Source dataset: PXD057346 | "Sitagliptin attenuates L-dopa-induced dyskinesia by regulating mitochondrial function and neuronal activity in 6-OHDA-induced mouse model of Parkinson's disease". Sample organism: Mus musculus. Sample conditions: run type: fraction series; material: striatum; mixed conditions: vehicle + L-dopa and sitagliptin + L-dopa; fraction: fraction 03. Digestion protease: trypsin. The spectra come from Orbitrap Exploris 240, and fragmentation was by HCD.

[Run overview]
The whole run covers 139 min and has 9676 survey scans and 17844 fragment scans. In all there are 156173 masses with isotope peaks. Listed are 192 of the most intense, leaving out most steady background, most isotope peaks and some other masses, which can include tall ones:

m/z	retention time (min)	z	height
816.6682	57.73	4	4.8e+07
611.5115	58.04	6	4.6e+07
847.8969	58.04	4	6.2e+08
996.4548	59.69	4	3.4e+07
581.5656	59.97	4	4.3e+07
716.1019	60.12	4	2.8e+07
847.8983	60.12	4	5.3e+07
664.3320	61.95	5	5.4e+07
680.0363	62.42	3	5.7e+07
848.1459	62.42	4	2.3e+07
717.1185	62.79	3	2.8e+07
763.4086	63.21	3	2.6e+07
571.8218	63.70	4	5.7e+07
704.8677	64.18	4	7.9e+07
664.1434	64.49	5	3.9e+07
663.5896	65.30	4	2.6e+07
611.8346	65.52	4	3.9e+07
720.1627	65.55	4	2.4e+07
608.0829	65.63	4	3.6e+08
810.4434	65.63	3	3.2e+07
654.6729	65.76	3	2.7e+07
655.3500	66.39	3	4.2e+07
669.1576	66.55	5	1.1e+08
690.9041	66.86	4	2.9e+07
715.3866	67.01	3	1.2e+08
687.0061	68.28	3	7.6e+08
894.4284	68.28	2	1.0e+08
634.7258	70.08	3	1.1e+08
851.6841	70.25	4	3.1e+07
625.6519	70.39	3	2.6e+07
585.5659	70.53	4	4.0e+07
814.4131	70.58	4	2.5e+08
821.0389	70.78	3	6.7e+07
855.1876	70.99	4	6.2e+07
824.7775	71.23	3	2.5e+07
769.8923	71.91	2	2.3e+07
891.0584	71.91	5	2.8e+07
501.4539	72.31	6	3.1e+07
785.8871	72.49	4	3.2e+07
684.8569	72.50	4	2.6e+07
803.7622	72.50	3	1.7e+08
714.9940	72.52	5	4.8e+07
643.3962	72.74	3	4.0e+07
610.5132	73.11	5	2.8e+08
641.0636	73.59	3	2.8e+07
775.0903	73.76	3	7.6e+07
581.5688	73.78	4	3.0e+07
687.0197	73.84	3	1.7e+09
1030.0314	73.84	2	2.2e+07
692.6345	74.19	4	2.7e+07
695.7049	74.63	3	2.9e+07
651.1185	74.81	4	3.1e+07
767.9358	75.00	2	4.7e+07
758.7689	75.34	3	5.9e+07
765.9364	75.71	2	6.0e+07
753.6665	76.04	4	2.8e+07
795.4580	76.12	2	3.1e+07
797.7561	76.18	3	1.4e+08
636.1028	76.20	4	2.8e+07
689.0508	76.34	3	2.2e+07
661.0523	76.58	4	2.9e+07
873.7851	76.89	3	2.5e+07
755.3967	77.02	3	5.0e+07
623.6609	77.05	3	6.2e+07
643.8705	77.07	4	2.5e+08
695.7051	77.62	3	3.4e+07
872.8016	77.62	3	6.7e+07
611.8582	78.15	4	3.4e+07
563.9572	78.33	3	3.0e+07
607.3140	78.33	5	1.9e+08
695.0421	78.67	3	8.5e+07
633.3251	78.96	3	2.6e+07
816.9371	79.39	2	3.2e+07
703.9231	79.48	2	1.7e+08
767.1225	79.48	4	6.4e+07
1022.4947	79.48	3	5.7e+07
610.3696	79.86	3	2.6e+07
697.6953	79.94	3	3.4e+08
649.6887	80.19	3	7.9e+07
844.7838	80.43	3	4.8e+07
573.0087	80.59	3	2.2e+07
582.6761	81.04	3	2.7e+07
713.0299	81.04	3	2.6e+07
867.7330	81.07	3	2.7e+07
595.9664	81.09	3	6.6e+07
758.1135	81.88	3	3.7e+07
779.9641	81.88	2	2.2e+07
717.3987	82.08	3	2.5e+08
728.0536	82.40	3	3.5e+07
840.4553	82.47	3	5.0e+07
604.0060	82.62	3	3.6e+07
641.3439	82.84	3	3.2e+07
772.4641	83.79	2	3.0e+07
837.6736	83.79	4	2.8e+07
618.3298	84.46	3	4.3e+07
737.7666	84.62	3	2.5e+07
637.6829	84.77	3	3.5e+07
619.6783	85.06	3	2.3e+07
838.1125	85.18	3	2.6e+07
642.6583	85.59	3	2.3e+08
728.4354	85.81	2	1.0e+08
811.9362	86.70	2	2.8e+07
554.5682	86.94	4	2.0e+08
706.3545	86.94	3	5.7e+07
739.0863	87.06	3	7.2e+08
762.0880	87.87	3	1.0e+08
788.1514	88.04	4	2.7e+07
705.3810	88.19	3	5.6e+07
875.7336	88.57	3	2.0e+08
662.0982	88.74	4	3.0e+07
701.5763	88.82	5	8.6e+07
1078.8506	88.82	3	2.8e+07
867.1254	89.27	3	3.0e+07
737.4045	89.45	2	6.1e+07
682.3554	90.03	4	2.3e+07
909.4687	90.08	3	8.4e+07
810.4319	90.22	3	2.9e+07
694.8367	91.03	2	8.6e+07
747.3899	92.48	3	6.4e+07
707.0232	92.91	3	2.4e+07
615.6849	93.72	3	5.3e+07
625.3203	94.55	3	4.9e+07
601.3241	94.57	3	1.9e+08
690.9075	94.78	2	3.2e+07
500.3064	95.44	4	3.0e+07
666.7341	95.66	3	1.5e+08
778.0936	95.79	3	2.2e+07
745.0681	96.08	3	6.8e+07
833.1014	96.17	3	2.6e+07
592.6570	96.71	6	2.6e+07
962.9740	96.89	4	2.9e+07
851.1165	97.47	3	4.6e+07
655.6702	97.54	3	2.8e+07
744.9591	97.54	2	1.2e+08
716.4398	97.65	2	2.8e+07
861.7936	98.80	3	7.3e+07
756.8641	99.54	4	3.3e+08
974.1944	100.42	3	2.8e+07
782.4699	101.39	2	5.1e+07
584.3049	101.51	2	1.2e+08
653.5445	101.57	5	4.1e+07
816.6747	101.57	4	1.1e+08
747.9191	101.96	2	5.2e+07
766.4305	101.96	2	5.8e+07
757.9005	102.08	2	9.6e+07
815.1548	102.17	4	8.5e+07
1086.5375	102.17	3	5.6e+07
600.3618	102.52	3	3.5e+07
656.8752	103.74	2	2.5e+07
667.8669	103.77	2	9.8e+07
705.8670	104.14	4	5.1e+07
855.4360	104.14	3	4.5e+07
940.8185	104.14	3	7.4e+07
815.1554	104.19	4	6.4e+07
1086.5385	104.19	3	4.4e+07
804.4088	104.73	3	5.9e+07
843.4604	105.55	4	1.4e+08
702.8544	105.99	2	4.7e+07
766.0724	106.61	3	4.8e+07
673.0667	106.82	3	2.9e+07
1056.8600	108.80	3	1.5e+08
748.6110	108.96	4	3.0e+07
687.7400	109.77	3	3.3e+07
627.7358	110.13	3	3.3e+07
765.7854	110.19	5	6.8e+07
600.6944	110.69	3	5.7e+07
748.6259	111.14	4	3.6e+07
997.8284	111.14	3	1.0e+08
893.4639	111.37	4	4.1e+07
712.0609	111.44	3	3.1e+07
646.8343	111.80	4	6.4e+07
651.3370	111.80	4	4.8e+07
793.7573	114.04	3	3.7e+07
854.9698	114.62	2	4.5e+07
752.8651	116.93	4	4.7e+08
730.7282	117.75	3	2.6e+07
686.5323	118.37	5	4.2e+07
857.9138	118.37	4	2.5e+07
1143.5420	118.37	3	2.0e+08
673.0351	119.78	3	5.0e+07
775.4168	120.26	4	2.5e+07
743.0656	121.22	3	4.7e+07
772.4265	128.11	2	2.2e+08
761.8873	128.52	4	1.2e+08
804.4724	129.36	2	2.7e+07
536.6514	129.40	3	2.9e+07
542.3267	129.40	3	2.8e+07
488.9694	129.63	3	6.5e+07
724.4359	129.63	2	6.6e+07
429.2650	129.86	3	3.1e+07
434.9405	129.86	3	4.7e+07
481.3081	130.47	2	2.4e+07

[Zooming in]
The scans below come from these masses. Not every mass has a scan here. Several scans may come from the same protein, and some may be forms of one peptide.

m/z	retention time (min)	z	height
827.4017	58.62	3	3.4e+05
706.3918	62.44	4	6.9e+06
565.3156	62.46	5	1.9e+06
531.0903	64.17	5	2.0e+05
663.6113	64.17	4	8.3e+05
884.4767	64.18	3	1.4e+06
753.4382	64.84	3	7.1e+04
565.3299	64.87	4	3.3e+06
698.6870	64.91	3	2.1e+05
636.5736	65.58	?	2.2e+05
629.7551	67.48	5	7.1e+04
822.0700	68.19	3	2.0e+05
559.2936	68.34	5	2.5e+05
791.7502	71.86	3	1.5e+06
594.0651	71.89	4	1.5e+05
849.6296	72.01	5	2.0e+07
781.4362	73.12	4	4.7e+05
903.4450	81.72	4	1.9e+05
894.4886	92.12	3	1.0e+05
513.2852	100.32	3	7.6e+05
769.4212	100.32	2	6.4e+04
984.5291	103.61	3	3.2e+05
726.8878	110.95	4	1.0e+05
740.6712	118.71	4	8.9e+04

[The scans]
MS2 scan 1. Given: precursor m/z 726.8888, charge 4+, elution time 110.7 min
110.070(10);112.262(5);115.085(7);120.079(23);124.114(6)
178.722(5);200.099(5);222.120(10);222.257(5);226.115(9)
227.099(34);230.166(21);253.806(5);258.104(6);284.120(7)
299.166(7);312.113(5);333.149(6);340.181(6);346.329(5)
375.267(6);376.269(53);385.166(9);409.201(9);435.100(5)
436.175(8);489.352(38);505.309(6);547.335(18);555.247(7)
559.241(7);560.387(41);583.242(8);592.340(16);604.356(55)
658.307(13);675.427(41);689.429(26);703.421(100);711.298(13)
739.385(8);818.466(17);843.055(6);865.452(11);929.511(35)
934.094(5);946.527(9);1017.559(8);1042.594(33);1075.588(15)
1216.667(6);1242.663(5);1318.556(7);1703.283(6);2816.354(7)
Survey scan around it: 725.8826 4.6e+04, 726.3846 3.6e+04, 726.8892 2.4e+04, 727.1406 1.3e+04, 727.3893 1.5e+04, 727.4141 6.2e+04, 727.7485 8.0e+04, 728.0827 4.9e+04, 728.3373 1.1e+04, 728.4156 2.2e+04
Putative IDs:
  (+229.16)-GLFGVPELSTPEGFQVAQEEALK(+229.16) | 99%
Source protein: Mitochondrial intermediate peptidase (Mipep, A6H611)
Annotated peaks: y(1) = 376.269, y(2) = 489.352, y(3) = 560.387, y(4) = 689.429, y(5) = 818.466, y(6) = 946.527, y(7) = 1017.559, b(3) = 547.335, b(4) = 604.356, b(5) = 703.421, b(7) = 929.511, b(8) = 1042.594, a(5) = 675.427, internal AQ = 200.099, internal PE = 227.099, internal QE = 258.104, internal PEG = 284.120, internal QVA = 299.166, internal GFQ = 333.149, internal PEL = 340.181, internal TPEG = 385.166, internal PEGFQ = 559.241, internal PEGFQV = 658.307, imm F = 120.079, cleaved tag = 230.166

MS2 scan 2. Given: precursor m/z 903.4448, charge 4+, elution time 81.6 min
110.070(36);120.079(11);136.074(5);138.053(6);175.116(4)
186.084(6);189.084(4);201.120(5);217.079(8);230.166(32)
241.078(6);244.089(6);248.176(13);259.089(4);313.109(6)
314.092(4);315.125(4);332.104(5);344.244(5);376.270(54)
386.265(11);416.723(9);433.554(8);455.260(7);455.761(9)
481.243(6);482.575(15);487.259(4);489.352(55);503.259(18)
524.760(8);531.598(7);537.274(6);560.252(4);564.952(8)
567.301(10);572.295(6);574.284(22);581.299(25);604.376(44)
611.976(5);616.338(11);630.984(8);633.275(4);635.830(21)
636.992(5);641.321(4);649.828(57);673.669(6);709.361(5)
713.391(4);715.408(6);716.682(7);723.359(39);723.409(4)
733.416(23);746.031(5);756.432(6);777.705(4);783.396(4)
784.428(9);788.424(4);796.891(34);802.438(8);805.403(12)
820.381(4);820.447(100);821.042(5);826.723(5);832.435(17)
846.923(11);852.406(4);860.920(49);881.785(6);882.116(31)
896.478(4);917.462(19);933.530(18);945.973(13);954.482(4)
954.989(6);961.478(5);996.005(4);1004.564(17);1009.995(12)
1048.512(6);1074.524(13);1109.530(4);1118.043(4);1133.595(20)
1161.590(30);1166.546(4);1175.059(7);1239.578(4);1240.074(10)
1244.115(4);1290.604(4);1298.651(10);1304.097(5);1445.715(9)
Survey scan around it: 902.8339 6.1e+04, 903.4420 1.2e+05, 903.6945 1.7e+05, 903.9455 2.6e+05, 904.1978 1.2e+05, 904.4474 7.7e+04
Putative IDs:
  (+229.16)-RPYADESLHFFQIGQESNEEAISEDLK(+229.16) | 99%
Source protein: Ankyrin-2 (Ank2, Q8C8R3)
Annotated peaks: y(1) = 376.270, y(2) = 489.352, y(3) = 604.376, y(4) = 733.416, y(5) = 820.447, y(6) = 933.530, y(7) = 1004.564, y(8)^2+ = 567.301, y(16)^2+ = 1009.995, b(1) = 386.265, b(5) = 832.435, b(5)^2+ = 416.723, b(6) = 961.478, b(6)^2+ = 481.243, b(7) = 1048.512, b(7)^2+ = 524.760, b(8) = 1161.590, b(8)^2+ = 581.299, b(9) = 1298.651, b(9)^2+ = 649.828, b(9)^3+ = 433.554, b(10) = 1445.715, b(10)^2+ = 723.359, b(10)^3+ = 482.575, b(11)^2+ = 796.891, b(11)^3+ = 531.598, b(12)^2+ = 860.920, b(12)^3+ = 574.284, b(13)^2+ = 917.462, b(13)^3+ = 611.976, b(14)^2+ = 945.973, b(14)^3+ = 630.984, b(15)^3+ = 673.669, b(16)^2+ = 1074.524, b(16)^3+ = 716.682, b(17)^2+ = 1118.043, b(18)^2+ = 1175.059, b(19)^2+ = 1239.578, b(19)^3+ = 826.723, b(20)^2+ = 1304.097, y(4)-H2O = 715.408, y(5)-H2O = 802.438, b(8)-H2O^2+ = 572.295, b(12)-NH3^2+ = 852.406, b(17)-NH3^2+ = 1109.530, b(18)-NH3^2+ = 1166.546, a(8) = 1133.595, internal GQ = 186.084, internal ES-CO = 189.084, internal SL = 201.120, internal ES = 217.079, internal EE-H2O = 241.078, internal NE = 244.089, internal EE = 259.089, internal DES-H2O = 314.092, internal GQE = 315.125, internal DES = 332.104, internal HFFQ = 560.252, imm H = 110.070, imm F = 120.079, imm Y = 136.074, cleaved tag = 230.166, b(19)^2+ iso1 = 1240.074

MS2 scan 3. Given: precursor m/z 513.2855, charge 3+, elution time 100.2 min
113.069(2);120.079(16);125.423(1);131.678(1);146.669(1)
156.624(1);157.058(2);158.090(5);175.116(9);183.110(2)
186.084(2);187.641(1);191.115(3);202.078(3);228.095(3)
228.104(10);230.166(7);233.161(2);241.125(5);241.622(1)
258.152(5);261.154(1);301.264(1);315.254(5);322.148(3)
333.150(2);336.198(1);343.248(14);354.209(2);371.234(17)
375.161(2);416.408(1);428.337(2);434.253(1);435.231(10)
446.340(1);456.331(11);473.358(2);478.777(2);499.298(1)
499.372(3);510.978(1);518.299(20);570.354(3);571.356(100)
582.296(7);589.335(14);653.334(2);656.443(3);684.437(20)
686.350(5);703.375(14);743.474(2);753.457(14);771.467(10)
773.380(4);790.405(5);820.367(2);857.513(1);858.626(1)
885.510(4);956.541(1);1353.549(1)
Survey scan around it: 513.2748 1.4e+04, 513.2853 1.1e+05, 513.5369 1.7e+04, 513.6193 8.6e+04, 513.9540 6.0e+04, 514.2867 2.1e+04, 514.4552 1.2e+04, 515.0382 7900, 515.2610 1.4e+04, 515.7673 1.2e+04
Putative IDs:
  (+229.16)-ILDLSNAFLM(+15.99)R | 99%
Source protein: Mitochondrial intermediate peptidase (Mipep, A6H611)
Annotated peaks: y(1) = 175.116, y(2) = 322.148, y(3) = 435.231, y(4) = 582.296, y(5) = 653.334, b(1) = 343.248, b(2) = 456.331, b(3) = 571.356, b(4) = 684.437, b(5) = 771.467, b(6) = 885.510, b(7) = 956.541, y(1)-NH3 = 158.090, y(2)-CH4SO = 258.152, y(3)-CH4SO = 371.234, y(4)-CH4SO = 518.299, y(5)-CH4SO = 589.335, y(6)-CH4SO = 703.375, y(7)-CH4SO = 790.405, b(5)-H2O = 753.457, a(1) = 315.254, a(2) = 428.337, a(4) = 656.443, a(5) = 743.474, a(6) = 857.513, internal NA = 186.084, internal SN = 202.078, internal FL-CO = 233.161, internal FL = 261.154, internal NAF = 333.150, imm F = 120.079, cleaved tag = 230.166

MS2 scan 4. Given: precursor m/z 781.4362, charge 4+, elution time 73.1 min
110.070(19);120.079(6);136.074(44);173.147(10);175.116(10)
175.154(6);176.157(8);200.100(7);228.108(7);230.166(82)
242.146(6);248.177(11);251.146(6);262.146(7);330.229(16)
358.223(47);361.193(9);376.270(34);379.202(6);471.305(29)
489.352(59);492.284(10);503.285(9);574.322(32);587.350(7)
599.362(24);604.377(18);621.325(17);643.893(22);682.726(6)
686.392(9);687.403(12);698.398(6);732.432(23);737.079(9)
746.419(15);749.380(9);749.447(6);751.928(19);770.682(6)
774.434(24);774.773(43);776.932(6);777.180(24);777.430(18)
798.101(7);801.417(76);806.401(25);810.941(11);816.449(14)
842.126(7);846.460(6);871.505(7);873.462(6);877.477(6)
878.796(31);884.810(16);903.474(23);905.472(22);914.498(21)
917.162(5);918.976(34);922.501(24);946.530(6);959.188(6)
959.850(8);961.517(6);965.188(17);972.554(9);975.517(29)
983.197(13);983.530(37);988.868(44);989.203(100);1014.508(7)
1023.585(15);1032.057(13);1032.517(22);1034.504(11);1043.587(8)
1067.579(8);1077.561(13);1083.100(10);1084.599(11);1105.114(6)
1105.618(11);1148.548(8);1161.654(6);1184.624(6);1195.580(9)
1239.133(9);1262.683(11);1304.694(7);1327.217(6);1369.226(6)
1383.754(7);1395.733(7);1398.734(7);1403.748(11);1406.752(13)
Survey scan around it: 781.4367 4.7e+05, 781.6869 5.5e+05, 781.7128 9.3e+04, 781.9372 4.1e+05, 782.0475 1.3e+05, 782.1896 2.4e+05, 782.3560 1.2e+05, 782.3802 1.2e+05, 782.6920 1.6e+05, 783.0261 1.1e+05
Putative IDs:
  (+229.16)-QLQSDLYGK(+229.16)ESELLATRQDLK(+229.16) | 99%
Source protein: Early endosome antigen 1 (Eea1, Q8BL66)
Annotated peaks: y(1) = 376.270, y(2) = 489.352, y(3) = 604.377, y(4) = 732.432, y(8)^2+ = 587.350, y(9)^2+ = 643.893, y(11)^2+ = 751.928, y(12)^2+ = 816.449, y(14)^2+ = 1023.585, y(14)^3+ = 682.726, y(15)^2+ = 1105.114, y(15)^3+ = 737.079, y(16)^2+ = 1161.654, y(16)^3+ = 774.773, y(18)^2+ = 1262.683, y(18)^3+ = 842.126, y(19)^3+ = 884.810, y(20)^3+ = 922.501, b(1) = 358.223, b(2) = 471.305, b(3) = 599.362, b(4) = 686.392, b(5) = 801.417, b(6) = 914.498, b(7) = 1077.561, b(9)^2+ = 746.419, b(10)^2+ = 810.941, b(12)^2+ = 918.976, b(13)^2+ = 975.517, b(14)^2+ = 1032.057, b(15)^2+ = 1067.579, b(19)^3+ = 878.796, y(5)-NH3 = 871.505, y(6)-NH3 = 972.554, y(7)-NH3 = 1043.587, a(1) = 330.229, p-H2O^4+ = 776.932, p-NH3^4+ = 777.180, internal LQ = 242.146, imm Y = 136.074, cleaved tag = 230.166, p-NH3^4+ iso1 = 777.430, y(15)^2+ iso1 = 1105.618

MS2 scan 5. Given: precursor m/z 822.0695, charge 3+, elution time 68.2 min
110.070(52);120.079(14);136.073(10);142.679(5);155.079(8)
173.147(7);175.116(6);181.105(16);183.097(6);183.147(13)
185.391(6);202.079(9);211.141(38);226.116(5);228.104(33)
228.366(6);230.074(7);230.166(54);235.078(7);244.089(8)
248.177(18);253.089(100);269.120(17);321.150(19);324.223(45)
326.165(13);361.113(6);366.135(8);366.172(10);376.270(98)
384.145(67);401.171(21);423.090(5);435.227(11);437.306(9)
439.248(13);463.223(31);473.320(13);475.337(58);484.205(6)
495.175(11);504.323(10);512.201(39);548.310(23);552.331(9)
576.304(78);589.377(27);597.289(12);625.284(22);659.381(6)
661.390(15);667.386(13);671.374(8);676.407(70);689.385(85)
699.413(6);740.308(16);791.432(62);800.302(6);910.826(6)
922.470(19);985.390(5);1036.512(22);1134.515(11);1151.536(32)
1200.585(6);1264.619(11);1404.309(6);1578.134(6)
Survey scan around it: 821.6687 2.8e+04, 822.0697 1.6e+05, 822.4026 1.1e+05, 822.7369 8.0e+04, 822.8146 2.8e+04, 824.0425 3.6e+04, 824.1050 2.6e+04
Putative IDs:
  HDPLLIPGNDQIDNMDSNVK(+229.16) | 99%
Source protein: Calcium-activated potassium channel subunit alpha-1 (Kcnma1, Q08460)
Annotated peaks: y(1) = 376.270, y(2) = 475.337, y(3) = 589.377, y(4) = 676.407, y(5) = 791.432, y(6) = 922.470, y(7) = 1036.512, y(8) = 1151.536, y(9) = 1264.619, b(2) = 253.089, b(4) = 463.223, b(5) = 576.304, b(6) = 689.385, b(11) = 1200.585, y(4)-NH3 = 659.381, y(8)-NH3 = 1134.515, b(2)-H2O = 235.078, b(6)-H2O = 671.374, a(4) = 435.227, a(5) = 548.310, a(6) = 661.390, internal PG = 155.079, internal PL-CO = 183.147, internal SN = 202.079, internal PL = 211.141, internal ND = 230.074, internal DQ = 244.089, internal PGN = 269.120, internal PLL = 324.223, internal DPL = 326.165, internal DNM = 361.113, internal PGND = 384.145, internal PLLI = 437.306, internal DPLL = 439.248, internal PGNDQ = 512.201, internal PGNDQI = 625.284, imm H = 110.070, cleaved tag = 230.166

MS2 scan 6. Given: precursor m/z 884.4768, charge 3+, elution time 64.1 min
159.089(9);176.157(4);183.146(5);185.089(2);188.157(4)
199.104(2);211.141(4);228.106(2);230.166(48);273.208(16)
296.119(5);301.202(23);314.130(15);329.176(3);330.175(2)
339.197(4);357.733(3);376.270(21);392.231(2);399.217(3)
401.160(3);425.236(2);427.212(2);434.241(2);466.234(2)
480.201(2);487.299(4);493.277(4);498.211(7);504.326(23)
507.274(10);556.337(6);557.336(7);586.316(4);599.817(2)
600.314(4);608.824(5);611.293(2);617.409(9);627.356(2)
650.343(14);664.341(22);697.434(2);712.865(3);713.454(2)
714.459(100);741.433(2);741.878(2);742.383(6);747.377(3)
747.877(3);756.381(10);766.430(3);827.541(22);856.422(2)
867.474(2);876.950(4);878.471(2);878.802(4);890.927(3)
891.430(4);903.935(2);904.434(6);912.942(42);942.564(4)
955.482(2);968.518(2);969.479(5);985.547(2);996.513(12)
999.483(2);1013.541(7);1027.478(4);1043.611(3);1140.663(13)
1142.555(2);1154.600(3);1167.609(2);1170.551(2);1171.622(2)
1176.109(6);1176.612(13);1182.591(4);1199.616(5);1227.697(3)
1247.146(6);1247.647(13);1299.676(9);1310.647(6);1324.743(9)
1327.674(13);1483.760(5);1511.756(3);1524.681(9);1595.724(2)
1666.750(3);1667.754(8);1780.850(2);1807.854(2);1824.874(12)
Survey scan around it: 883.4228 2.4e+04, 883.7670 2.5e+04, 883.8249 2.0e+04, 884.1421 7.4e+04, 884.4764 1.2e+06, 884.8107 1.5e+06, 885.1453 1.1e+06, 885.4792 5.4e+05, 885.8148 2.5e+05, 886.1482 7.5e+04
Putative IDs:
  (+229.16)-APTQRTEWQPSPTDIPLQK(+229.16) | 99%
Source protein: Ankyrin-2 (Ank2, Q8C8R3)
Annotated peaks: y(1) = 376.270, y(2) = 504.326, y(3) = 617.409, y(4) = 714.459, y(4)^2+ = 357.733, y(5) = 827.541, y(6) = 942.564, y(7) = 1043.611, y(8) = 1140.663, y(9) = 1227.697, y(10) = 1324.743, y(18)^2+ = 1176.109, b(1) = 301.202, b(4) = 627.356, b(5)^2+ = 392.231, b(7) = 1013.541, b(7)^2+ = 507.274, b(8) = 1199.616, b(8)^2+ = 600.314, b(9) = 1327.674, b(9)^2+ = 664.341, b(10)^2+ = 712.865, b(11) = 1511.756, b(11)^2+ = 756.381, b(14) = 1824.874, b(14)^2+ = 912.942, b(15)^2+ = 969.479, y(2)-NH3 = 487.299, y(4)-NH3 = 697.434, b(5)-NH3 = 766.430, b(6)-NH3 = 867.474, b(6)-NH3^2+ = 434.241, b(7)-NH3 = 996.513, b(8)-NH3 = 1182.591, b(9)-NH3 = 1310.647, b(11)-H2O^2+ = 747.377, b(14)-NH3 = 1807.854, b(14)-H2O^2+ = 903.935, b(14)-NH3^2+ = 904.434, a(1) = 273.208, a(7) = 985.547, a(8) = 1171.622, a(9) = 1299.676, a(11) = 1483.760, p-H2O^3+ = 878.471, p-NH3^3+ = 878.802, internal IP-CO = 183.146, internal PS = 185.089, internal PT = 199.104, internal IP = 211.141, internal PTD-H2O = 296.119, internal PTD = 314.130, internal PLQ = 339.197, internal SPTD = 401.160, internal PTDI = 427.212, internal PSPTD = 498.211, internal PSPTDI = 611.293, imm W = 159.089, cleaved tag = 230.166, b(11)-H2O^2+ iso1 = 747.877, y(18)^2+ iso1 = 1176.612

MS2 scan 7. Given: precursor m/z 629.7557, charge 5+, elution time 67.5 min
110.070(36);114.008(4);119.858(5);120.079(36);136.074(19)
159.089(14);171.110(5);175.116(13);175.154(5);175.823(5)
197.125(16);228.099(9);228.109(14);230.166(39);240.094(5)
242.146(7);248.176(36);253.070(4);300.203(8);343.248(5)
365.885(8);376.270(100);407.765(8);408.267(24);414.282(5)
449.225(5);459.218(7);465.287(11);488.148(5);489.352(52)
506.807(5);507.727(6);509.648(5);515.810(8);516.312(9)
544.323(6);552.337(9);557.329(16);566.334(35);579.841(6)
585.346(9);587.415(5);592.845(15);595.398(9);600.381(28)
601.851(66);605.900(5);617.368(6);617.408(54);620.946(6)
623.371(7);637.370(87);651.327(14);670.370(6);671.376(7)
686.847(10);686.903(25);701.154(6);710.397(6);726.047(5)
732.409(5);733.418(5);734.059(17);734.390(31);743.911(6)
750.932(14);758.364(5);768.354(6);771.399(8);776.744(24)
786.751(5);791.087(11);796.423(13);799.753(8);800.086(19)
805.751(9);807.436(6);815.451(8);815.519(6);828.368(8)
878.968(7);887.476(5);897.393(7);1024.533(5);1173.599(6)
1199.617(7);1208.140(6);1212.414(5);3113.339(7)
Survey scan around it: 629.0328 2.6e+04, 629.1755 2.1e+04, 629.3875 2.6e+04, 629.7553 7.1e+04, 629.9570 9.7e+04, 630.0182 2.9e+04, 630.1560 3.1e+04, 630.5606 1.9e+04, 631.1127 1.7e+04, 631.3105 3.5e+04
Putative IDs:
  (+229.16)-K(+229.16)LDNTTAAVQELGRENQSLQIK(+229.16) via the M+1 peak | 40%
  (+229.16)-K(+229.16)LDNTTAAVQELGREN(+0.98)QSLQIK(+229.16) | 40%
  (+229.16)-K(+229.16)LDNTTAAVQELGRENQ(+0.98)SLQIK(+229.16) | 5%
Source protein: Early endosome antigen 1 (Eea1, Q8BL66)
Annotated peaks for the leading candidate: y(1) = 376.270, y(2) = 489.352, y(3) = 617.408, b(1) = 587.415, b(3) = 815.519, b(3)^2+ = 408.267, b(4)^2+ = 465.287, b(5)^2+ = 515.810, b(6)^2+ = 566.334, b(7)^2+ = 601.851, b(8)^2+ = 637.370, b(9)^2+ = 686.903, b(10)^2+ = 750.932, b(11)^2+ = 815.451, y(3)-NH3 = 600.381, b(5)-H2O^2+ = 506.807, b(6)-H2O^2+ = 557.329, b(7)-H2O^2+ = 592.845, internal AV = 171.110, internal LQ = 242.146, cleaved tag = 230.166, b(5)^2+ iso1 = 516.312

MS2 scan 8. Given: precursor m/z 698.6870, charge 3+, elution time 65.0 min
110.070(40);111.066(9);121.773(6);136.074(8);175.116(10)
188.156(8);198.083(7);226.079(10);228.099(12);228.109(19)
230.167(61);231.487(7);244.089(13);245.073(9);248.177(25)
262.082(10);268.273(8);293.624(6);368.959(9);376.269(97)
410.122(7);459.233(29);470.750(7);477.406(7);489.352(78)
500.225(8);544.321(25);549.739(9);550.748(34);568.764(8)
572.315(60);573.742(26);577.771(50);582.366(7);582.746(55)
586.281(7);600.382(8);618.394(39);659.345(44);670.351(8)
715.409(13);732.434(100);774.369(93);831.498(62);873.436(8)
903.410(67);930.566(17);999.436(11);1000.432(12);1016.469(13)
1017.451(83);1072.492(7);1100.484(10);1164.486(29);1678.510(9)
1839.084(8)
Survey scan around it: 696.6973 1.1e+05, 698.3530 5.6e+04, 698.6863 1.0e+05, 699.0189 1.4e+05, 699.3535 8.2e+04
Putative IDs:
  (+229.16)-DNISDENM(+15.99)VVNELK(+229.16) | 99%
Source protein: Acetyl-coenzyme A synthetase 2-like, mitochondrial (Acss1, Q99NB1)
Annotated peaks: y(1) = 376.269, y(2) = 489.352, y(3) = 618.394, y(4) = 732.434, y(5) = 831.498, y(6) = 930.566, b(2) = 459.233, b(3) = 572.315, b(4) = 659.345, b(5) = 774.369, b(6) = 903.410, b(7) = 1017.451, b(8) = 1164.486, y(3)-H2O = 600.382, y(4)-NH3 = 715.409, b(7)-H2O = 999.436, b(7)-NH3 = 1000.432, b(8)-CH4SO = 1100.484, a(3) = 544.321, internal EN-H2O = 226.079, internal EN = 244.089, internal DE = 245.073, internal NM(+15.99) = 262.082, cleaved tag = 230.167

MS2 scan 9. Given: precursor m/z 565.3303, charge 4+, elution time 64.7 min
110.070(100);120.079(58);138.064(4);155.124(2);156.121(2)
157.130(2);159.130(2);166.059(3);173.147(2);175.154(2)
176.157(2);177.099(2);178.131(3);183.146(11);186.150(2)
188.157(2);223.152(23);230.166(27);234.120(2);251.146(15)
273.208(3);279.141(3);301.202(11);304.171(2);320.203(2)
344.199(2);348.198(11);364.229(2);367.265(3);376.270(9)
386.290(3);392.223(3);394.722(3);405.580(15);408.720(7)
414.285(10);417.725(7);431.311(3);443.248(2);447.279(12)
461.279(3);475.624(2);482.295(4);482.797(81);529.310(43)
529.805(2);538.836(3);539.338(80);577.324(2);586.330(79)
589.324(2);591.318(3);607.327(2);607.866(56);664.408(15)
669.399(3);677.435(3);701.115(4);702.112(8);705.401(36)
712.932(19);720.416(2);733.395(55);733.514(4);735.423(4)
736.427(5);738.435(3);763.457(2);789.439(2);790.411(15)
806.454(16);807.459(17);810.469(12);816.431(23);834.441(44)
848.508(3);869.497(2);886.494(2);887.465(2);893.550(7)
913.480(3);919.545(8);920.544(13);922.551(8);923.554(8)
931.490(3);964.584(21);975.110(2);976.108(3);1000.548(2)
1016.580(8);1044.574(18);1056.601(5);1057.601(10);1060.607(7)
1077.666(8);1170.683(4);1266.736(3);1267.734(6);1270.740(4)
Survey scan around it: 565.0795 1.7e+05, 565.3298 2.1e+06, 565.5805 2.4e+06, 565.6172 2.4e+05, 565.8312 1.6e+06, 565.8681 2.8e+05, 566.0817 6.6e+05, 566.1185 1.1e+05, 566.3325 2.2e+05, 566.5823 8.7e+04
Putative IDs:
  (+229.16)-ALN(+0.98)GFTPLHIAC(+57.02)K(+229.16)K(+229.16) | 99%
Source protein: Ankyrin-2 (Ank2, Q8C8R3) (or a close relative)
Annotated peaks: y(1) = 376.270, y(2) = 733.514, y(2)^2+ = 367.265, y(3) = 893.550, y(3)^2+ = 447.279, y(4) = 964.584, y(4)^2+ = 482.797, y(5) = 1077.666, y(5)^2+ = 539.338, y(6)^2+ = 607.866, y(6)^3+ = 405.580, y(7)^2+ = 664.408, y(8)^2+ = 712.932, y(8)^3+ = 475.624, y(9)^2+ = 763.457, b(1) = 301.202, b(2) = 414.285, b(3) = 529.310, b(4) = 586.330, b(5) = 733.395, b(6) = 834.441, b(7) = 931.490, b(8) = 1044.574, b(9)^2+ = 591.318, b(6)-H2O = 816.431, b(7)-H2O = 913.480, a(1) = 273.208, a(2) = 386.290, a(5) = 705.401, a(8) = 1016.580, internal LH-CO = 223.152, internal LH = 251.146, internal PLH = 348.198, internal LHI = 364.229, internal PLHI = 461.279, internal AC(+57.02)K(+229.16) = 589.324, imm H = 110.070, imm F = 120.079, cleaved tag = 230.166

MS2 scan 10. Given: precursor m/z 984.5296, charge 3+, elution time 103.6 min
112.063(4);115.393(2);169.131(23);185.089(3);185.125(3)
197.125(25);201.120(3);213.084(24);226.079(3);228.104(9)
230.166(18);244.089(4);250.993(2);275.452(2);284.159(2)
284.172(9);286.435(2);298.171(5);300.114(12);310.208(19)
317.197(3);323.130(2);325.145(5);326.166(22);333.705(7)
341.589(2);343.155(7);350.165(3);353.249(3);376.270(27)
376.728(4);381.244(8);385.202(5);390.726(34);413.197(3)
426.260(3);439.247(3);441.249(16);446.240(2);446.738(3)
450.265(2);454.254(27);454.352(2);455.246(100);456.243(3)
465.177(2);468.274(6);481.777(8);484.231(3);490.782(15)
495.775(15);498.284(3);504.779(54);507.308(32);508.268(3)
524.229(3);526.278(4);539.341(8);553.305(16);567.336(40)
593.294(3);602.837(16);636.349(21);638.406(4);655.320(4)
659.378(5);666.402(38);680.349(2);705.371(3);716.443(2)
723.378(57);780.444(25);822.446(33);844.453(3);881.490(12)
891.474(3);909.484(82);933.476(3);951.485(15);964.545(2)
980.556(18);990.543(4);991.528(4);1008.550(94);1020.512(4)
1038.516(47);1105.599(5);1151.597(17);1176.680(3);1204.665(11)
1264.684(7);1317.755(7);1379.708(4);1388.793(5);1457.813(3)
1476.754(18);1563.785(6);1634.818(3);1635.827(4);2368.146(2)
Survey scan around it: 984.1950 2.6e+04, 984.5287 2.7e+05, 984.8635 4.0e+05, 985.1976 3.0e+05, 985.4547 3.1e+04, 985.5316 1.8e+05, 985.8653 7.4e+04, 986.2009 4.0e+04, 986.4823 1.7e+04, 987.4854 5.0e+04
Putative IDs:
  (+229.16)-SHLVNEVPVLASPDLLSEVSEMK(+229.16) | 99%
Source protein: Ankyrin-2 (Ank2, Q8C8R3)
Annotated peaks: y(1) = 376.270, y(2) = 507.308, y(3) = 636.349, y(4) = 723.378, y(5) = 822.446, y(6) = 951.485, y(7) = 1038.516, y(8) = 1151.597, y(9) = 1264.684, y(10) = 1379.708, y(11) = 1476.754, y(12) = 1563.785, y(13) = 1634.818, b(1) = 317.197, b(2) = 454.254, b(3) = 567.336, b(3)^2+ = 284.172, b(4) = 666.402, b(4)^2+ = 333.705, b(5) = 780.444, b(5)^2+ = 390.726, b(6) = 909.484, b(6)^2+ = 455.246, b(7) = 1008.550, b(7)^2+ = 504.779, b(8) = 1105.599, b(8)^2+ = 553.305, b(9) = 1204.665, b(9)^2+ = 602.837, b(10) = 1317.755, b(10)^2+ = 659.378, b(11) = 1388.793, b(14)^2+ = 844.453, y(4)-H2O = 705.371, y(6)-H2O = 933.476, y(7)-H2O = 1020.512, b(6)-H2O = 891.474, b(6)-H2O^2+ = 446.240, b(7)-H2O = 990.543, b(7)-NH3 = 991.528, b(7)-H2O^2+ = 495.775, b(12)-H2O = 1457.813, a(2) = 426.260, a(3) = 539.341, a(4) = 638.406, a(6) = 881.490, a(7) = 980.556, a(9) = 1176.680, internal VP-CO = 169.131, internal SP = 185.089, internal LA = 185.125, internal VP = 197.125, internal LS = 201.120, internal PD = 213.084, internal NE-H2O = 226.079, internal NE = 244.089, internal SPD = 300.114, internal PVL = 310.208, internal VNE-H2O = 325.145, internal EVP = 326.166, internal VNE = 343.155, internal PVLA = 381.244, internal SPDL = 413.197, internal PDLL = 439.247, internal PVLAS = 468.274, internal PDLLS = 526.278, internal PDLLSE = 655.320, cleaved tag = 230.166, b(6)-H2O^2+ iso1 = 446.738, y(13) iso1 = 1635.827

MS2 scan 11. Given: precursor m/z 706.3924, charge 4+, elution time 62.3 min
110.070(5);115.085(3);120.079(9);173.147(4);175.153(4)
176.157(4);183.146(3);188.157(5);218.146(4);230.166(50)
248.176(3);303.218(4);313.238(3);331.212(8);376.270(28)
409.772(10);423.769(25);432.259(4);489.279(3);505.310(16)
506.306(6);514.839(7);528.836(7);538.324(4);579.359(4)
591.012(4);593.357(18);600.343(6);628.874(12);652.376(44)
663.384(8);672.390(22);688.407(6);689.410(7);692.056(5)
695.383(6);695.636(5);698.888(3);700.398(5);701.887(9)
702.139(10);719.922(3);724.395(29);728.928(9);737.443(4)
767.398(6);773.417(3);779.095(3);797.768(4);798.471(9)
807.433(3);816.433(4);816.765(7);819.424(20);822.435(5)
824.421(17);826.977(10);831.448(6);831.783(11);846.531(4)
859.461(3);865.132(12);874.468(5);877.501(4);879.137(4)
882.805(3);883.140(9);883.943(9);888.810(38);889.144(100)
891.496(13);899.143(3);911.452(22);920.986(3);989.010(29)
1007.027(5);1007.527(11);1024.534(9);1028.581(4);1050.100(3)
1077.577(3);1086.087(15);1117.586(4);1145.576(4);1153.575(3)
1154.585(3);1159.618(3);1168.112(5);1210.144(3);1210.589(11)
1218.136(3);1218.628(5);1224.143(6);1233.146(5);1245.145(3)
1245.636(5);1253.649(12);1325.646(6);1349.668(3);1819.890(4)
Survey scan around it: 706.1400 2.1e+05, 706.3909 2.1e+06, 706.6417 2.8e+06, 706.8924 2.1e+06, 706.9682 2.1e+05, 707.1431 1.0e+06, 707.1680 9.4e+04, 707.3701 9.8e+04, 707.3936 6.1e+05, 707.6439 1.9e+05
Putative IDs:
  (+229.16)-TTGK(+229.16)PIEASIRGELSGDFEK(+229.16) | 99%
Source protein: Annexin A6 (Anxa6, P14824)
Annotated peaks: y(1) = 376.270, y(2) = 505.310, y(3) = 652.376, y(4) = 767.398, y(5) = 824.421, y(6) = 911.452, y(7) = 1024.534, y(8) = 1153.575, y(9) = 1210.589, y(13)^2+ = 819.424, y(14)^2+ = 883.943, y(16)^2+ = 989.010, y(18)^3+ = 797.768, y(19)^3+ = 831.448, b(1) = 331.212, b(2) = 432.259, b(3) = 489.279, b(4) = 846.531, b(4)^2+ = 423.769, b(6)^2+ = 528.836, b(7)^2+ = 593.357, b(8)^2+ = 628.874, b(9)^2+ = 672.390, b(10)^2+ = 728.928, b(11)^3+ = 538.324, b(13)^3+ = 600.343, b(16)^2+ = 1028.581, b(17)^2+ = 1086.087, b(17)^3+ = 724.395, b(18)^2+ = 1159.618, b(18)^3+ = 773.417, b(19)^2+ = 1224.143, b(19)^3+ = 816.433, y(10)-NH3 = 1349.668, b(9)-H2O^2+ = 663.384, b(10)-H2O^2+ = 719.922, b(11)-NH3^2+ = 798.471, b(12)-NH3^2+ = 826.977, b(13)-NH3^2+ = 891.496, b(17)-NH3^2+ = 1077.577, a(1) = 303.218, p-H2O^4+ = 701.887, p-NH3^4+ = 702.139, imm F = 120.079, cleaved tag = 230.166, b(19)^3+ iso1 = 816.765, y(19)^3+ iso1 = 831.783, y(8) iso1 = 1154.585

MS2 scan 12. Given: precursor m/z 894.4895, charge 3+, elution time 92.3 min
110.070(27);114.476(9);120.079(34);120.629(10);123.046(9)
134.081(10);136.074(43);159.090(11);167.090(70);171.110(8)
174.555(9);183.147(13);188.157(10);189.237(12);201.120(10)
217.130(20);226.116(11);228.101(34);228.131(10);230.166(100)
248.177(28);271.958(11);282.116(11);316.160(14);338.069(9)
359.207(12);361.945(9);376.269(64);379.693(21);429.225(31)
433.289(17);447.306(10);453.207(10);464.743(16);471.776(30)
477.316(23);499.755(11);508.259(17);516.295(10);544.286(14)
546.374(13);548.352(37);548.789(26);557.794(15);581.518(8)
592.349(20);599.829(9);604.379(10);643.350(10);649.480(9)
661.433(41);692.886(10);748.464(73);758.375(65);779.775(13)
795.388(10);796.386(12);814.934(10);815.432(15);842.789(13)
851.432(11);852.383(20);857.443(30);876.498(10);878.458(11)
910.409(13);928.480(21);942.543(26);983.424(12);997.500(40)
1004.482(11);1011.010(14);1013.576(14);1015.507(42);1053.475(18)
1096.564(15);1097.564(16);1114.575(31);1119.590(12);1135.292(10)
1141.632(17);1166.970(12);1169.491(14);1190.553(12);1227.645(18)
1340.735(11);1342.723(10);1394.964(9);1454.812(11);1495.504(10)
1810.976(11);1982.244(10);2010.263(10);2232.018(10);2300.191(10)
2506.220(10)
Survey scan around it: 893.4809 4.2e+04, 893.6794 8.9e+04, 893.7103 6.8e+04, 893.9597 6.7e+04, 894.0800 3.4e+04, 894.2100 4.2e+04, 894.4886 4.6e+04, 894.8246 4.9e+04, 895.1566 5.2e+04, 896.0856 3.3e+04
Putative IDs:
  (+229.16)-EGQVDVASVLLEAGAAH(+57.02)SLATK(+229.16) | 90%
Source protein: Ankyrin-2 (Ank2, Q8C8R3)
Annotated peaks: y(1) = 376.269, y(2) = 477.316, y(3) = 548.352, y(4) = 661.433, y(5) = 748.464, y(6) = 942.543, y(6)^2+ = 471.776, y(7) = 1013.576, y(9) = 1141.632, b(1) = 359.207, b(3) = 544.286, b(4) = 643.350, b(5) = 758.375, b(6) = 857.443, b(7) = 928.480, b(8) = 1015.507, b(9) = 1114.575, b(11) = 1340.735, b(18)^2+ = 1011.010, b(8)-H2O = 997.500, b(9)-H2O = 1096.564, a(3) = 516.295, imm H = 110.070, cleaved tag = 230.166, b(9)-H2O iso1 = 1097.564

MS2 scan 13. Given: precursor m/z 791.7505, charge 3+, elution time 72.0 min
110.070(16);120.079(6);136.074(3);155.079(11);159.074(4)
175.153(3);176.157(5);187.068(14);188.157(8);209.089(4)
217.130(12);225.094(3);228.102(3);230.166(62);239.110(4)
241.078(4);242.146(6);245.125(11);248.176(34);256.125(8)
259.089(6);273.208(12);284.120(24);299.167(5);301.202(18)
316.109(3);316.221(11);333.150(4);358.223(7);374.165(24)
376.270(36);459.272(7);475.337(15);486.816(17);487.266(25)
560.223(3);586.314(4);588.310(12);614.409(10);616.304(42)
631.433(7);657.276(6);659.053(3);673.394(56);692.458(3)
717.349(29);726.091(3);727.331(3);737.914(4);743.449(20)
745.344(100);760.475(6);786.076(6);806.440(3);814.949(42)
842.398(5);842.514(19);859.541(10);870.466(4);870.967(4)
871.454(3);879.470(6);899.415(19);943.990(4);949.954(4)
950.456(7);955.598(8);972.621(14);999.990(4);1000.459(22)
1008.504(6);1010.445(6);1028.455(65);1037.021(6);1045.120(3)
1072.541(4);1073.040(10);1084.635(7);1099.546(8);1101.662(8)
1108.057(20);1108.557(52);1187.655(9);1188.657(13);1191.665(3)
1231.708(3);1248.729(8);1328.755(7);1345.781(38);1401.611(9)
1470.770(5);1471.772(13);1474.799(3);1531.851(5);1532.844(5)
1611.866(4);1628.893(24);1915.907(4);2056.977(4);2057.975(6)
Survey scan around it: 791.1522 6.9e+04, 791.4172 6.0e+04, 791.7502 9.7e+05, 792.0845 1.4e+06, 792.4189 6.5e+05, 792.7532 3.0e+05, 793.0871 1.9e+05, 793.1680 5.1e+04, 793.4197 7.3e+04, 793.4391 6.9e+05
Putative IDs:
  (+229.16)-AGEEEPGEPFEIVERVK(+229.16) | 99%
Source protein: Ankyrin-2 (Ank2, Q8C8R3)
Annotated peaks: y(1) = 376.270, y(2) = 475.337, y(3) = 631.433, y(3)^2+ = 316.221, y(4) = 760.475, y(5) = 859.541, y(6) = 972.621, y(6)^2+ = 486.816, y(7) = 1101.662, y(8) = 1248.729, y(9) = 1345.781, y(9)^2+ = 673.394, y(10)^2+ = 737.914, y(11) = 1531.851, y(12) = 1628.893, y(12)^2+ = 814.949, y(13)^2+ = 879.470, y(14)^2+ = 943.990, y(15)^2+ = 1008.504, y(16)^2+ = 1037.021, b(1) = 301.202, b(2) = 358.223, b(3) = 487.266, b(4) = 616.304, b(5) = 745.344, b(6) = 842.398, b(7) = 899.415, b(8) = 1028.455, b(11) = 1401.611, b(15)^2+ = 949.954, y(3)-NH3 = 614.409, y(4)-NH3 = 743.449, y(5)-NH3 = 842.514, y(6)-NH3 = 955.598, y(7)-NH3 = 1084.635, y(8)-NH3 = 1231.708, y(9)-NH3 = 1328.755, y(12)-NH3 = 1611.866, y(12)-NH3^2+ = 806.440, y(13)-H2O^2+ = 870.466, y(15)-NH3^2+ = 999.990, b(5)-H2O = 727.331, b(8)-H2O = 1010.445, a(1) = 273.208, a(3) = 459.272, a(4) = 588.310, a(5) = 717.349, a(8) = 1000.459, p-NH3^3+ = 786.076, internal PG = 155.079, internal GE-CO = 159.074, internal GE = 187.068, internal PF-CO = 217.130, internal EE-H2O = 241.078, internal PF = 245.125, internal EE = 259.089, internal EPG = 284.120, internal GEE = 316.109, internal EPF = 374.165, internal PFEIV = 586.314, internal PGEPFE = 657.276, imm F = 120.079, cleaved tag = 230.166, y(13)-H2O^2+ iso1 = 870.967, b(15)^2+ iso1 = 950.456, y(11) iso1 = 1532.844

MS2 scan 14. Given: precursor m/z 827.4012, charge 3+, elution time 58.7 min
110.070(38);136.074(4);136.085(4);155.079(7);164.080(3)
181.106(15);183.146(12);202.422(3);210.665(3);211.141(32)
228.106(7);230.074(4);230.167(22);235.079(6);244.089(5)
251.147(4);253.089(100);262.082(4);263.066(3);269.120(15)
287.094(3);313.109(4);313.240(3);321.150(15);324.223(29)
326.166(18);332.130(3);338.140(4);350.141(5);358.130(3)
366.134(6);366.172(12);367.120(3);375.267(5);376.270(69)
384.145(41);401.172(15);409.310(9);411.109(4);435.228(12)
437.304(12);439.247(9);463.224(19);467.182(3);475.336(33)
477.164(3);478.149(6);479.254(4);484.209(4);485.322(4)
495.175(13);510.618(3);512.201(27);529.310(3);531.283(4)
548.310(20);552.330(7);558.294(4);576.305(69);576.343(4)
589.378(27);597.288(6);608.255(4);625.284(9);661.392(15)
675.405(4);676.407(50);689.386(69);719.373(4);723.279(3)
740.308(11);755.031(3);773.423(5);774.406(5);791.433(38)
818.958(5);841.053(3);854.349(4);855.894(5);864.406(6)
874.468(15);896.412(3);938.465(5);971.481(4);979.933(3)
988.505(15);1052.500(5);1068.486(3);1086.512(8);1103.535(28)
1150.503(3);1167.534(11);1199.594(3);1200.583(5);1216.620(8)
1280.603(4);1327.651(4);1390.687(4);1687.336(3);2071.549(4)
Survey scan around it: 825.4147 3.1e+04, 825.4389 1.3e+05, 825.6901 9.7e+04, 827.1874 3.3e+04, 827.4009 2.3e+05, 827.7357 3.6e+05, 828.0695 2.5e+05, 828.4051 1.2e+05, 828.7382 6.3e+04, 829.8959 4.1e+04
Against scan 5, this peptide measures about 16.00 Da heavier. Shared peaks include scan 5's b(5), b(6), b(11), y(1), y(2), y(3), y(4) and y(5). Moved by the same mass: scan 5's y(6) to 938.465, y(7) to 1052.500, y(8) to 1167.534.
Putative IDs:
  HDPLLIPGNDQIDNM(+15.99)DSNVK(+229.16) | 99%
Source protein: Calcium-activated potassium channel subunit alpha-1 (Kcnma1, Q08460)
Annotated peaks: y(1) = 376.270, y(2) = 475.336, y(3) = 589.378, y(4) = 676.407, y(5) = 791.433, y(6) = 938.465, y(7) = 1052.500, y(8) = 1167.534, y(14)^2+ = 896.412, b(2) = 253.089, b(3) = 350.141, b(4) = 463.224, b(5) = 576.305, b(6) = 689.386, b(9)^2+ = 479.254, b(11) = 1200.583, y(5)-H2O = 773.423, y(5)-NH3 = 774.406, y(6)-CH4SO = 874.468, y(7)-CH4SO = 988.505, y(8)-CH4SO = 1103.535, y(8)-NH3 = 1150.503, y(9)-CH4SO = 1216.620, y(14)-CH4SO^2+ = 864.406, b(2)-H2O = 235.079, b(3)-H2O = 332.130, b(5)-H2O = 558.294, a(4) = 435.228, a(5) = 548.310, a(6) = 661.392, internal PG = 155.079, internal PL-CO = 183.146, internal PL = 211.141, internal ND = 230.074, internal DQ = 244.089, internal NM(+15.99) = 262.082, internal M(+15.99)D = 263.066, internal PGN = 269.120, internal GND = 287.094, internal PLL = 324.223, internal DPL = 326.166, internal NDQ = 358.130, internal PGND = 384.145, internal PLLI = 437.304, internal DPLL = 439.247, internal PGNDQ = 512.201, internal PGNDQI = 625.284, imm H = 110.070, cleaved tag = 230.167

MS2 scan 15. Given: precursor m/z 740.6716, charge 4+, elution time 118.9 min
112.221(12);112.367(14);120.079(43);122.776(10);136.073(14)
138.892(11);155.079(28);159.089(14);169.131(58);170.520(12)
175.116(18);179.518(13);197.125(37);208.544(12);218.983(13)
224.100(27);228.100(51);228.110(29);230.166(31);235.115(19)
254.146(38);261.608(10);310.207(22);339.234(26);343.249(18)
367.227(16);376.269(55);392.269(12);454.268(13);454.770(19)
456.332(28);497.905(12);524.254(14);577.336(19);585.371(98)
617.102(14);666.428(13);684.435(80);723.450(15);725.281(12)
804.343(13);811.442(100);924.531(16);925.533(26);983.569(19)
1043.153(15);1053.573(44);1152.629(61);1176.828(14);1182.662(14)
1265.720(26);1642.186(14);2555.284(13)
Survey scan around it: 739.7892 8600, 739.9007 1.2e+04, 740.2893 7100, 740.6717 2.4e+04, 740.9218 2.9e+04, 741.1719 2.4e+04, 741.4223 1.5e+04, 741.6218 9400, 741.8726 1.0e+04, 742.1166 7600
Putative IDs:
  (+229.16)-LIEVGPSGAQFLGPVIVEIPHFAALR | 90%
Source protein: Ankyrin-2 (Ank2, Q8C8R3)
Annotated peaks: y(1) = 175.116, y(5) = 577.336, y(7) = 811.442, y(8) = 924.531, y(9) = 1053.573, y(10) = 1152.629, y(11) = 1265.720, b(1) = 343.249, b(2) = 456.332, b(3) = 585.371, b(4) = 684.435, b(7) = 925.533, b(4)-H2O = 666.428, b(5)-H2O = 723.450, internal VGP = 254.146, internal PVI = 310.207, internal LGPV = 367.227, internal PHFAA = 524.254, imm F = 120.079, cleaved tag = 230.166

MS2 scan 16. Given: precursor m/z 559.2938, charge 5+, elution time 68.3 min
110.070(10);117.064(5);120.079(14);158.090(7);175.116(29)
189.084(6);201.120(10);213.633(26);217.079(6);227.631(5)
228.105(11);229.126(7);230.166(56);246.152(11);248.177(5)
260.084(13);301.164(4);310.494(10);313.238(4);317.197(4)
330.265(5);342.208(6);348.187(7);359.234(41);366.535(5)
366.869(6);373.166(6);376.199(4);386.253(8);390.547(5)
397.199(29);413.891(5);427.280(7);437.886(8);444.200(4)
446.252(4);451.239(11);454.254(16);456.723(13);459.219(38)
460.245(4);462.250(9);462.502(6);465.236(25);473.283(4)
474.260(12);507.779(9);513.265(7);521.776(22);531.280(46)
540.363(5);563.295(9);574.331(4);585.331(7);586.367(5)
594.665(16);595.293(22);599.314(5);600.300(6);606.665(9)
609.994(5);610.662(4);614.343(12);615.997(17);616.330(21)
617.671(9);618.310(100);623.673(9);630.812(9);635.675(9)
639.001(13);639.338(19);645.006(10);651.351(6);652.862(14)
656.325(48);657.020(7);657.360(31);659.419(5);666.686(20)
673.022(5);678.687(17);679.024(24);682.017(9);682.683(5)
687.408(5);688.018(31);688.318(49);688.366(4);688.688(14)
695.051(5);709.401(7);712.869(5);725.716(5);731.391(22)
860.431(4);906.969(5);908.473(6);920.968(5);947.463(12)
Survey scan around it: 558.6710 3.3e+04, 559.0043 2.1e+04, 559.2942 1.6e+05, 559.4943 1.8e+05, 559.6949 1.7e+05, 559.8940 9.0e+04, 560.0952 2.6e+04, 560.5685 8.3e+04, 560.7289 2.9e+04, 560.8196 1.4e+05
Putative IDs:
  (+229.16)-SHFGRDLM(+15.99)ADLK(+229.16)SEISGDLAR | 99%
Source protein: Annexin A6 (Anxa6, P14824)
Annotated peaks: y(1) = 175.116, y(2) = 246.152, y(3) = 359.234, y(4) = 474.260, y(5) = 531.280, y(6) = 618.310, y(7) = 731.391, y(8) = 860.431, y(9) = 947.463, y(10)^2+ = 652.862, y(11)^2+ = 709.401, b(1) = 317.197, b(2) = 454.254, b(2)^2+ = 227.631, b(3)^2+ = 301.164, b(6)^2+ = 465.236, b(6)^3+ = 310.494, b(7)^2+ = 521.776, b(7)^3+ = 348.187, b(8)^2+ = 595.293, b(8)^3+ = 397.199, b(9)^2+ = 630.812, b(10)^2+ = 688.318, b(10)^3+ = 459.219, b(12)^3+ = 615.997, b(13)^3+ = 645.006, b(14)^3+ = 688.018, b(15)^3+ = 725.716, y(1)-NH3 = 158.090, y(2)-NH3 = 229.126, y(3)-NH3 = 342.208, y(6)-H2O = 600.300, b(6)-NH3^2+ = 456.723, b(7)-NH3^2+ = 513.265, internal SE-CO = 189.084, internal IS = 201.120, internal SE = 217.079, internal SGD = 260.084, internal ISGD = 373.166, internal K(+229.16)SE = 574.331, internal DLK(+229.16) = 586.367, internal LK(+229.16)SE = 687.408, imm H = 110.070, imm F = 120.079, cleaved tag = 230.166, b(12)^3+ iso1 = 616.330

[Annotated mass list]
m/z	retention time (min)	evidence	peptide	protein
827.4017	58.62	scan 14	HDPLLIPGNDQIDNM(+15.99)DSNVK(+229.16)	Kcnma1
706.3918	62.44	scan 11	(+229.16)-TTGK(+229.16)PIEASIRGELSGDFEK(+229.16)	Anxa6
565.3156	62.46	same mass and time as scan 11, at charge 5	(+229.16)-TTGK(+229.16)PIEASIRGELSGDFEK(+229.16)	Anxa6
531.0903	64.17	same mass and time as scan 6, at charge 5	(+229.16)-APTQRTEWQPSPTDIPLQK(+229.16)	Ank2
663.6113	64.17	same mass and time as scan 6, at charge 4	(+229.16)-APTQRTEWQPSPTDIPLQK(+229.16)	Ank2
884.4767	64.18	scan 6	(+229.16)-APTQRTEWQPSPTDIPLQK(+229.16)	Ank2
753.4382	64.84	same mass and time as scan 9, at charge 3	(+229.16)-ALN(+0.98)GFTPLHIAC(+57.02)K(+229.16)K(+229.16)	Ank2 (or a close relative)
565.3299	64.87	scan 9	(+229.16)-ALN(+0.98)GFTPLHIAC(+57.02)K(+229.16)K(+229.16)	Ank2 (or a close relative)
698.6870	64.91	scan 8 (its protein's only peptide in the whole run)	(+229.16)-DNISDENM(+15.99)VVNELK(+229.16)	Acss1 (rests on one peptide)
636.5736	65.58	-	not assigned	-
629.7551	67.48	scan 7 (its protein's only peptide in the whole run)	(+229.16)-K(+229.16)LDNTTAAVQELGRENQSLQIK(+229.16) via the M+1 peak (modification uncertain)	Eea1 (rests on one peptide)
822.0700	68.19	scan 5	HDPLLIPGNDQIDNMDSNVK(+229.16)	Kcnma1
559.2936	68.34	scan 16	(+229.16)-SHFGRDLM(+15.99)ADLK(+229.16)SEISGDLAR	Anxa6
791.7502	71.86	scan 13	(+229.16)-AGEEEPGEPFEIVERVK(+229.16)	Ank2
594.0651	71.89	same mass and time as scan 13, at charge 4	(+229.16)-AGEEEPGEPFEIVERVK(+229.16)	Ank2
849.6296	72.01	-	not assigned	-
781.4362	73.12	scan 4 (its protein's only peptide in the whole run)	(+229.16)-QLQSDLYGK(+229.16)ESELLATRQDLK(+229.16)	Eea1 (rests on one peptide)
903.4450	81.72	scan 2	(+229.16)-RPYADESLHFFQIGQESNEEAISEDLK(+229.16)	Ank2
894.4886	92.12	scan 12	(+229.16)-EGQVDVASVLLEAGAAH(+57.02)SLATK(+229.16)	Ank2
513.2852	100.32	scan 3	(+229.16)-ILDLSNAFLM(+15.99)R	Mipep
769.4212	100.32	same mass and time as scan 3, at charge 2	(+229.16)-ILDLSNAFLM(+15.99)R	Mipep
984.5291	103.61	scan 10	(+229.16)-SHLVNEVPVLASPDLLSEVSEMK(+229.16)	Ank2
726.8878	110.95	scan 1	(+229.16)-GLFGVPELSTPEGFQVAQEEALK(+229.16)	Mipep
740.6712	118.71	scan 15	(+229.16)-LIEVGPSGAQFLGPVIVEIPHFAALR	Ank2

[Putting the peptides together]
- Scans 1 and 3: 2 peptides of Mitochondrial intermediate peptidase (Mipep, A6H611). These scans cover residues 62-84 and 210-220 of its 711 residues.
- Scans 2, 6, 9, 10, 12, 13 and 15: 7 peptides of Ankyrin-2 (Ank2, Q8C8R3). These scans cover residues 395-408, 540-561, 1030-1055, 1456-1478, 1507-1523, 3079-3105 and 3305-3323 of its 3898 residues. 1 of the peptides could also come from a close relative.
- Scans 4 and 7: 2 peptides of Early endosome antigen 1 (Eea1, Q8BL66). These scans cover residues 1030-1050 and 1319-1340 of its 1411 residues.
- Scans 11 and 16: 2 peptides of Annexin A6 (Anxa6, P14824). These scans cover residues 221-240 and 407-427 of its 673 residues.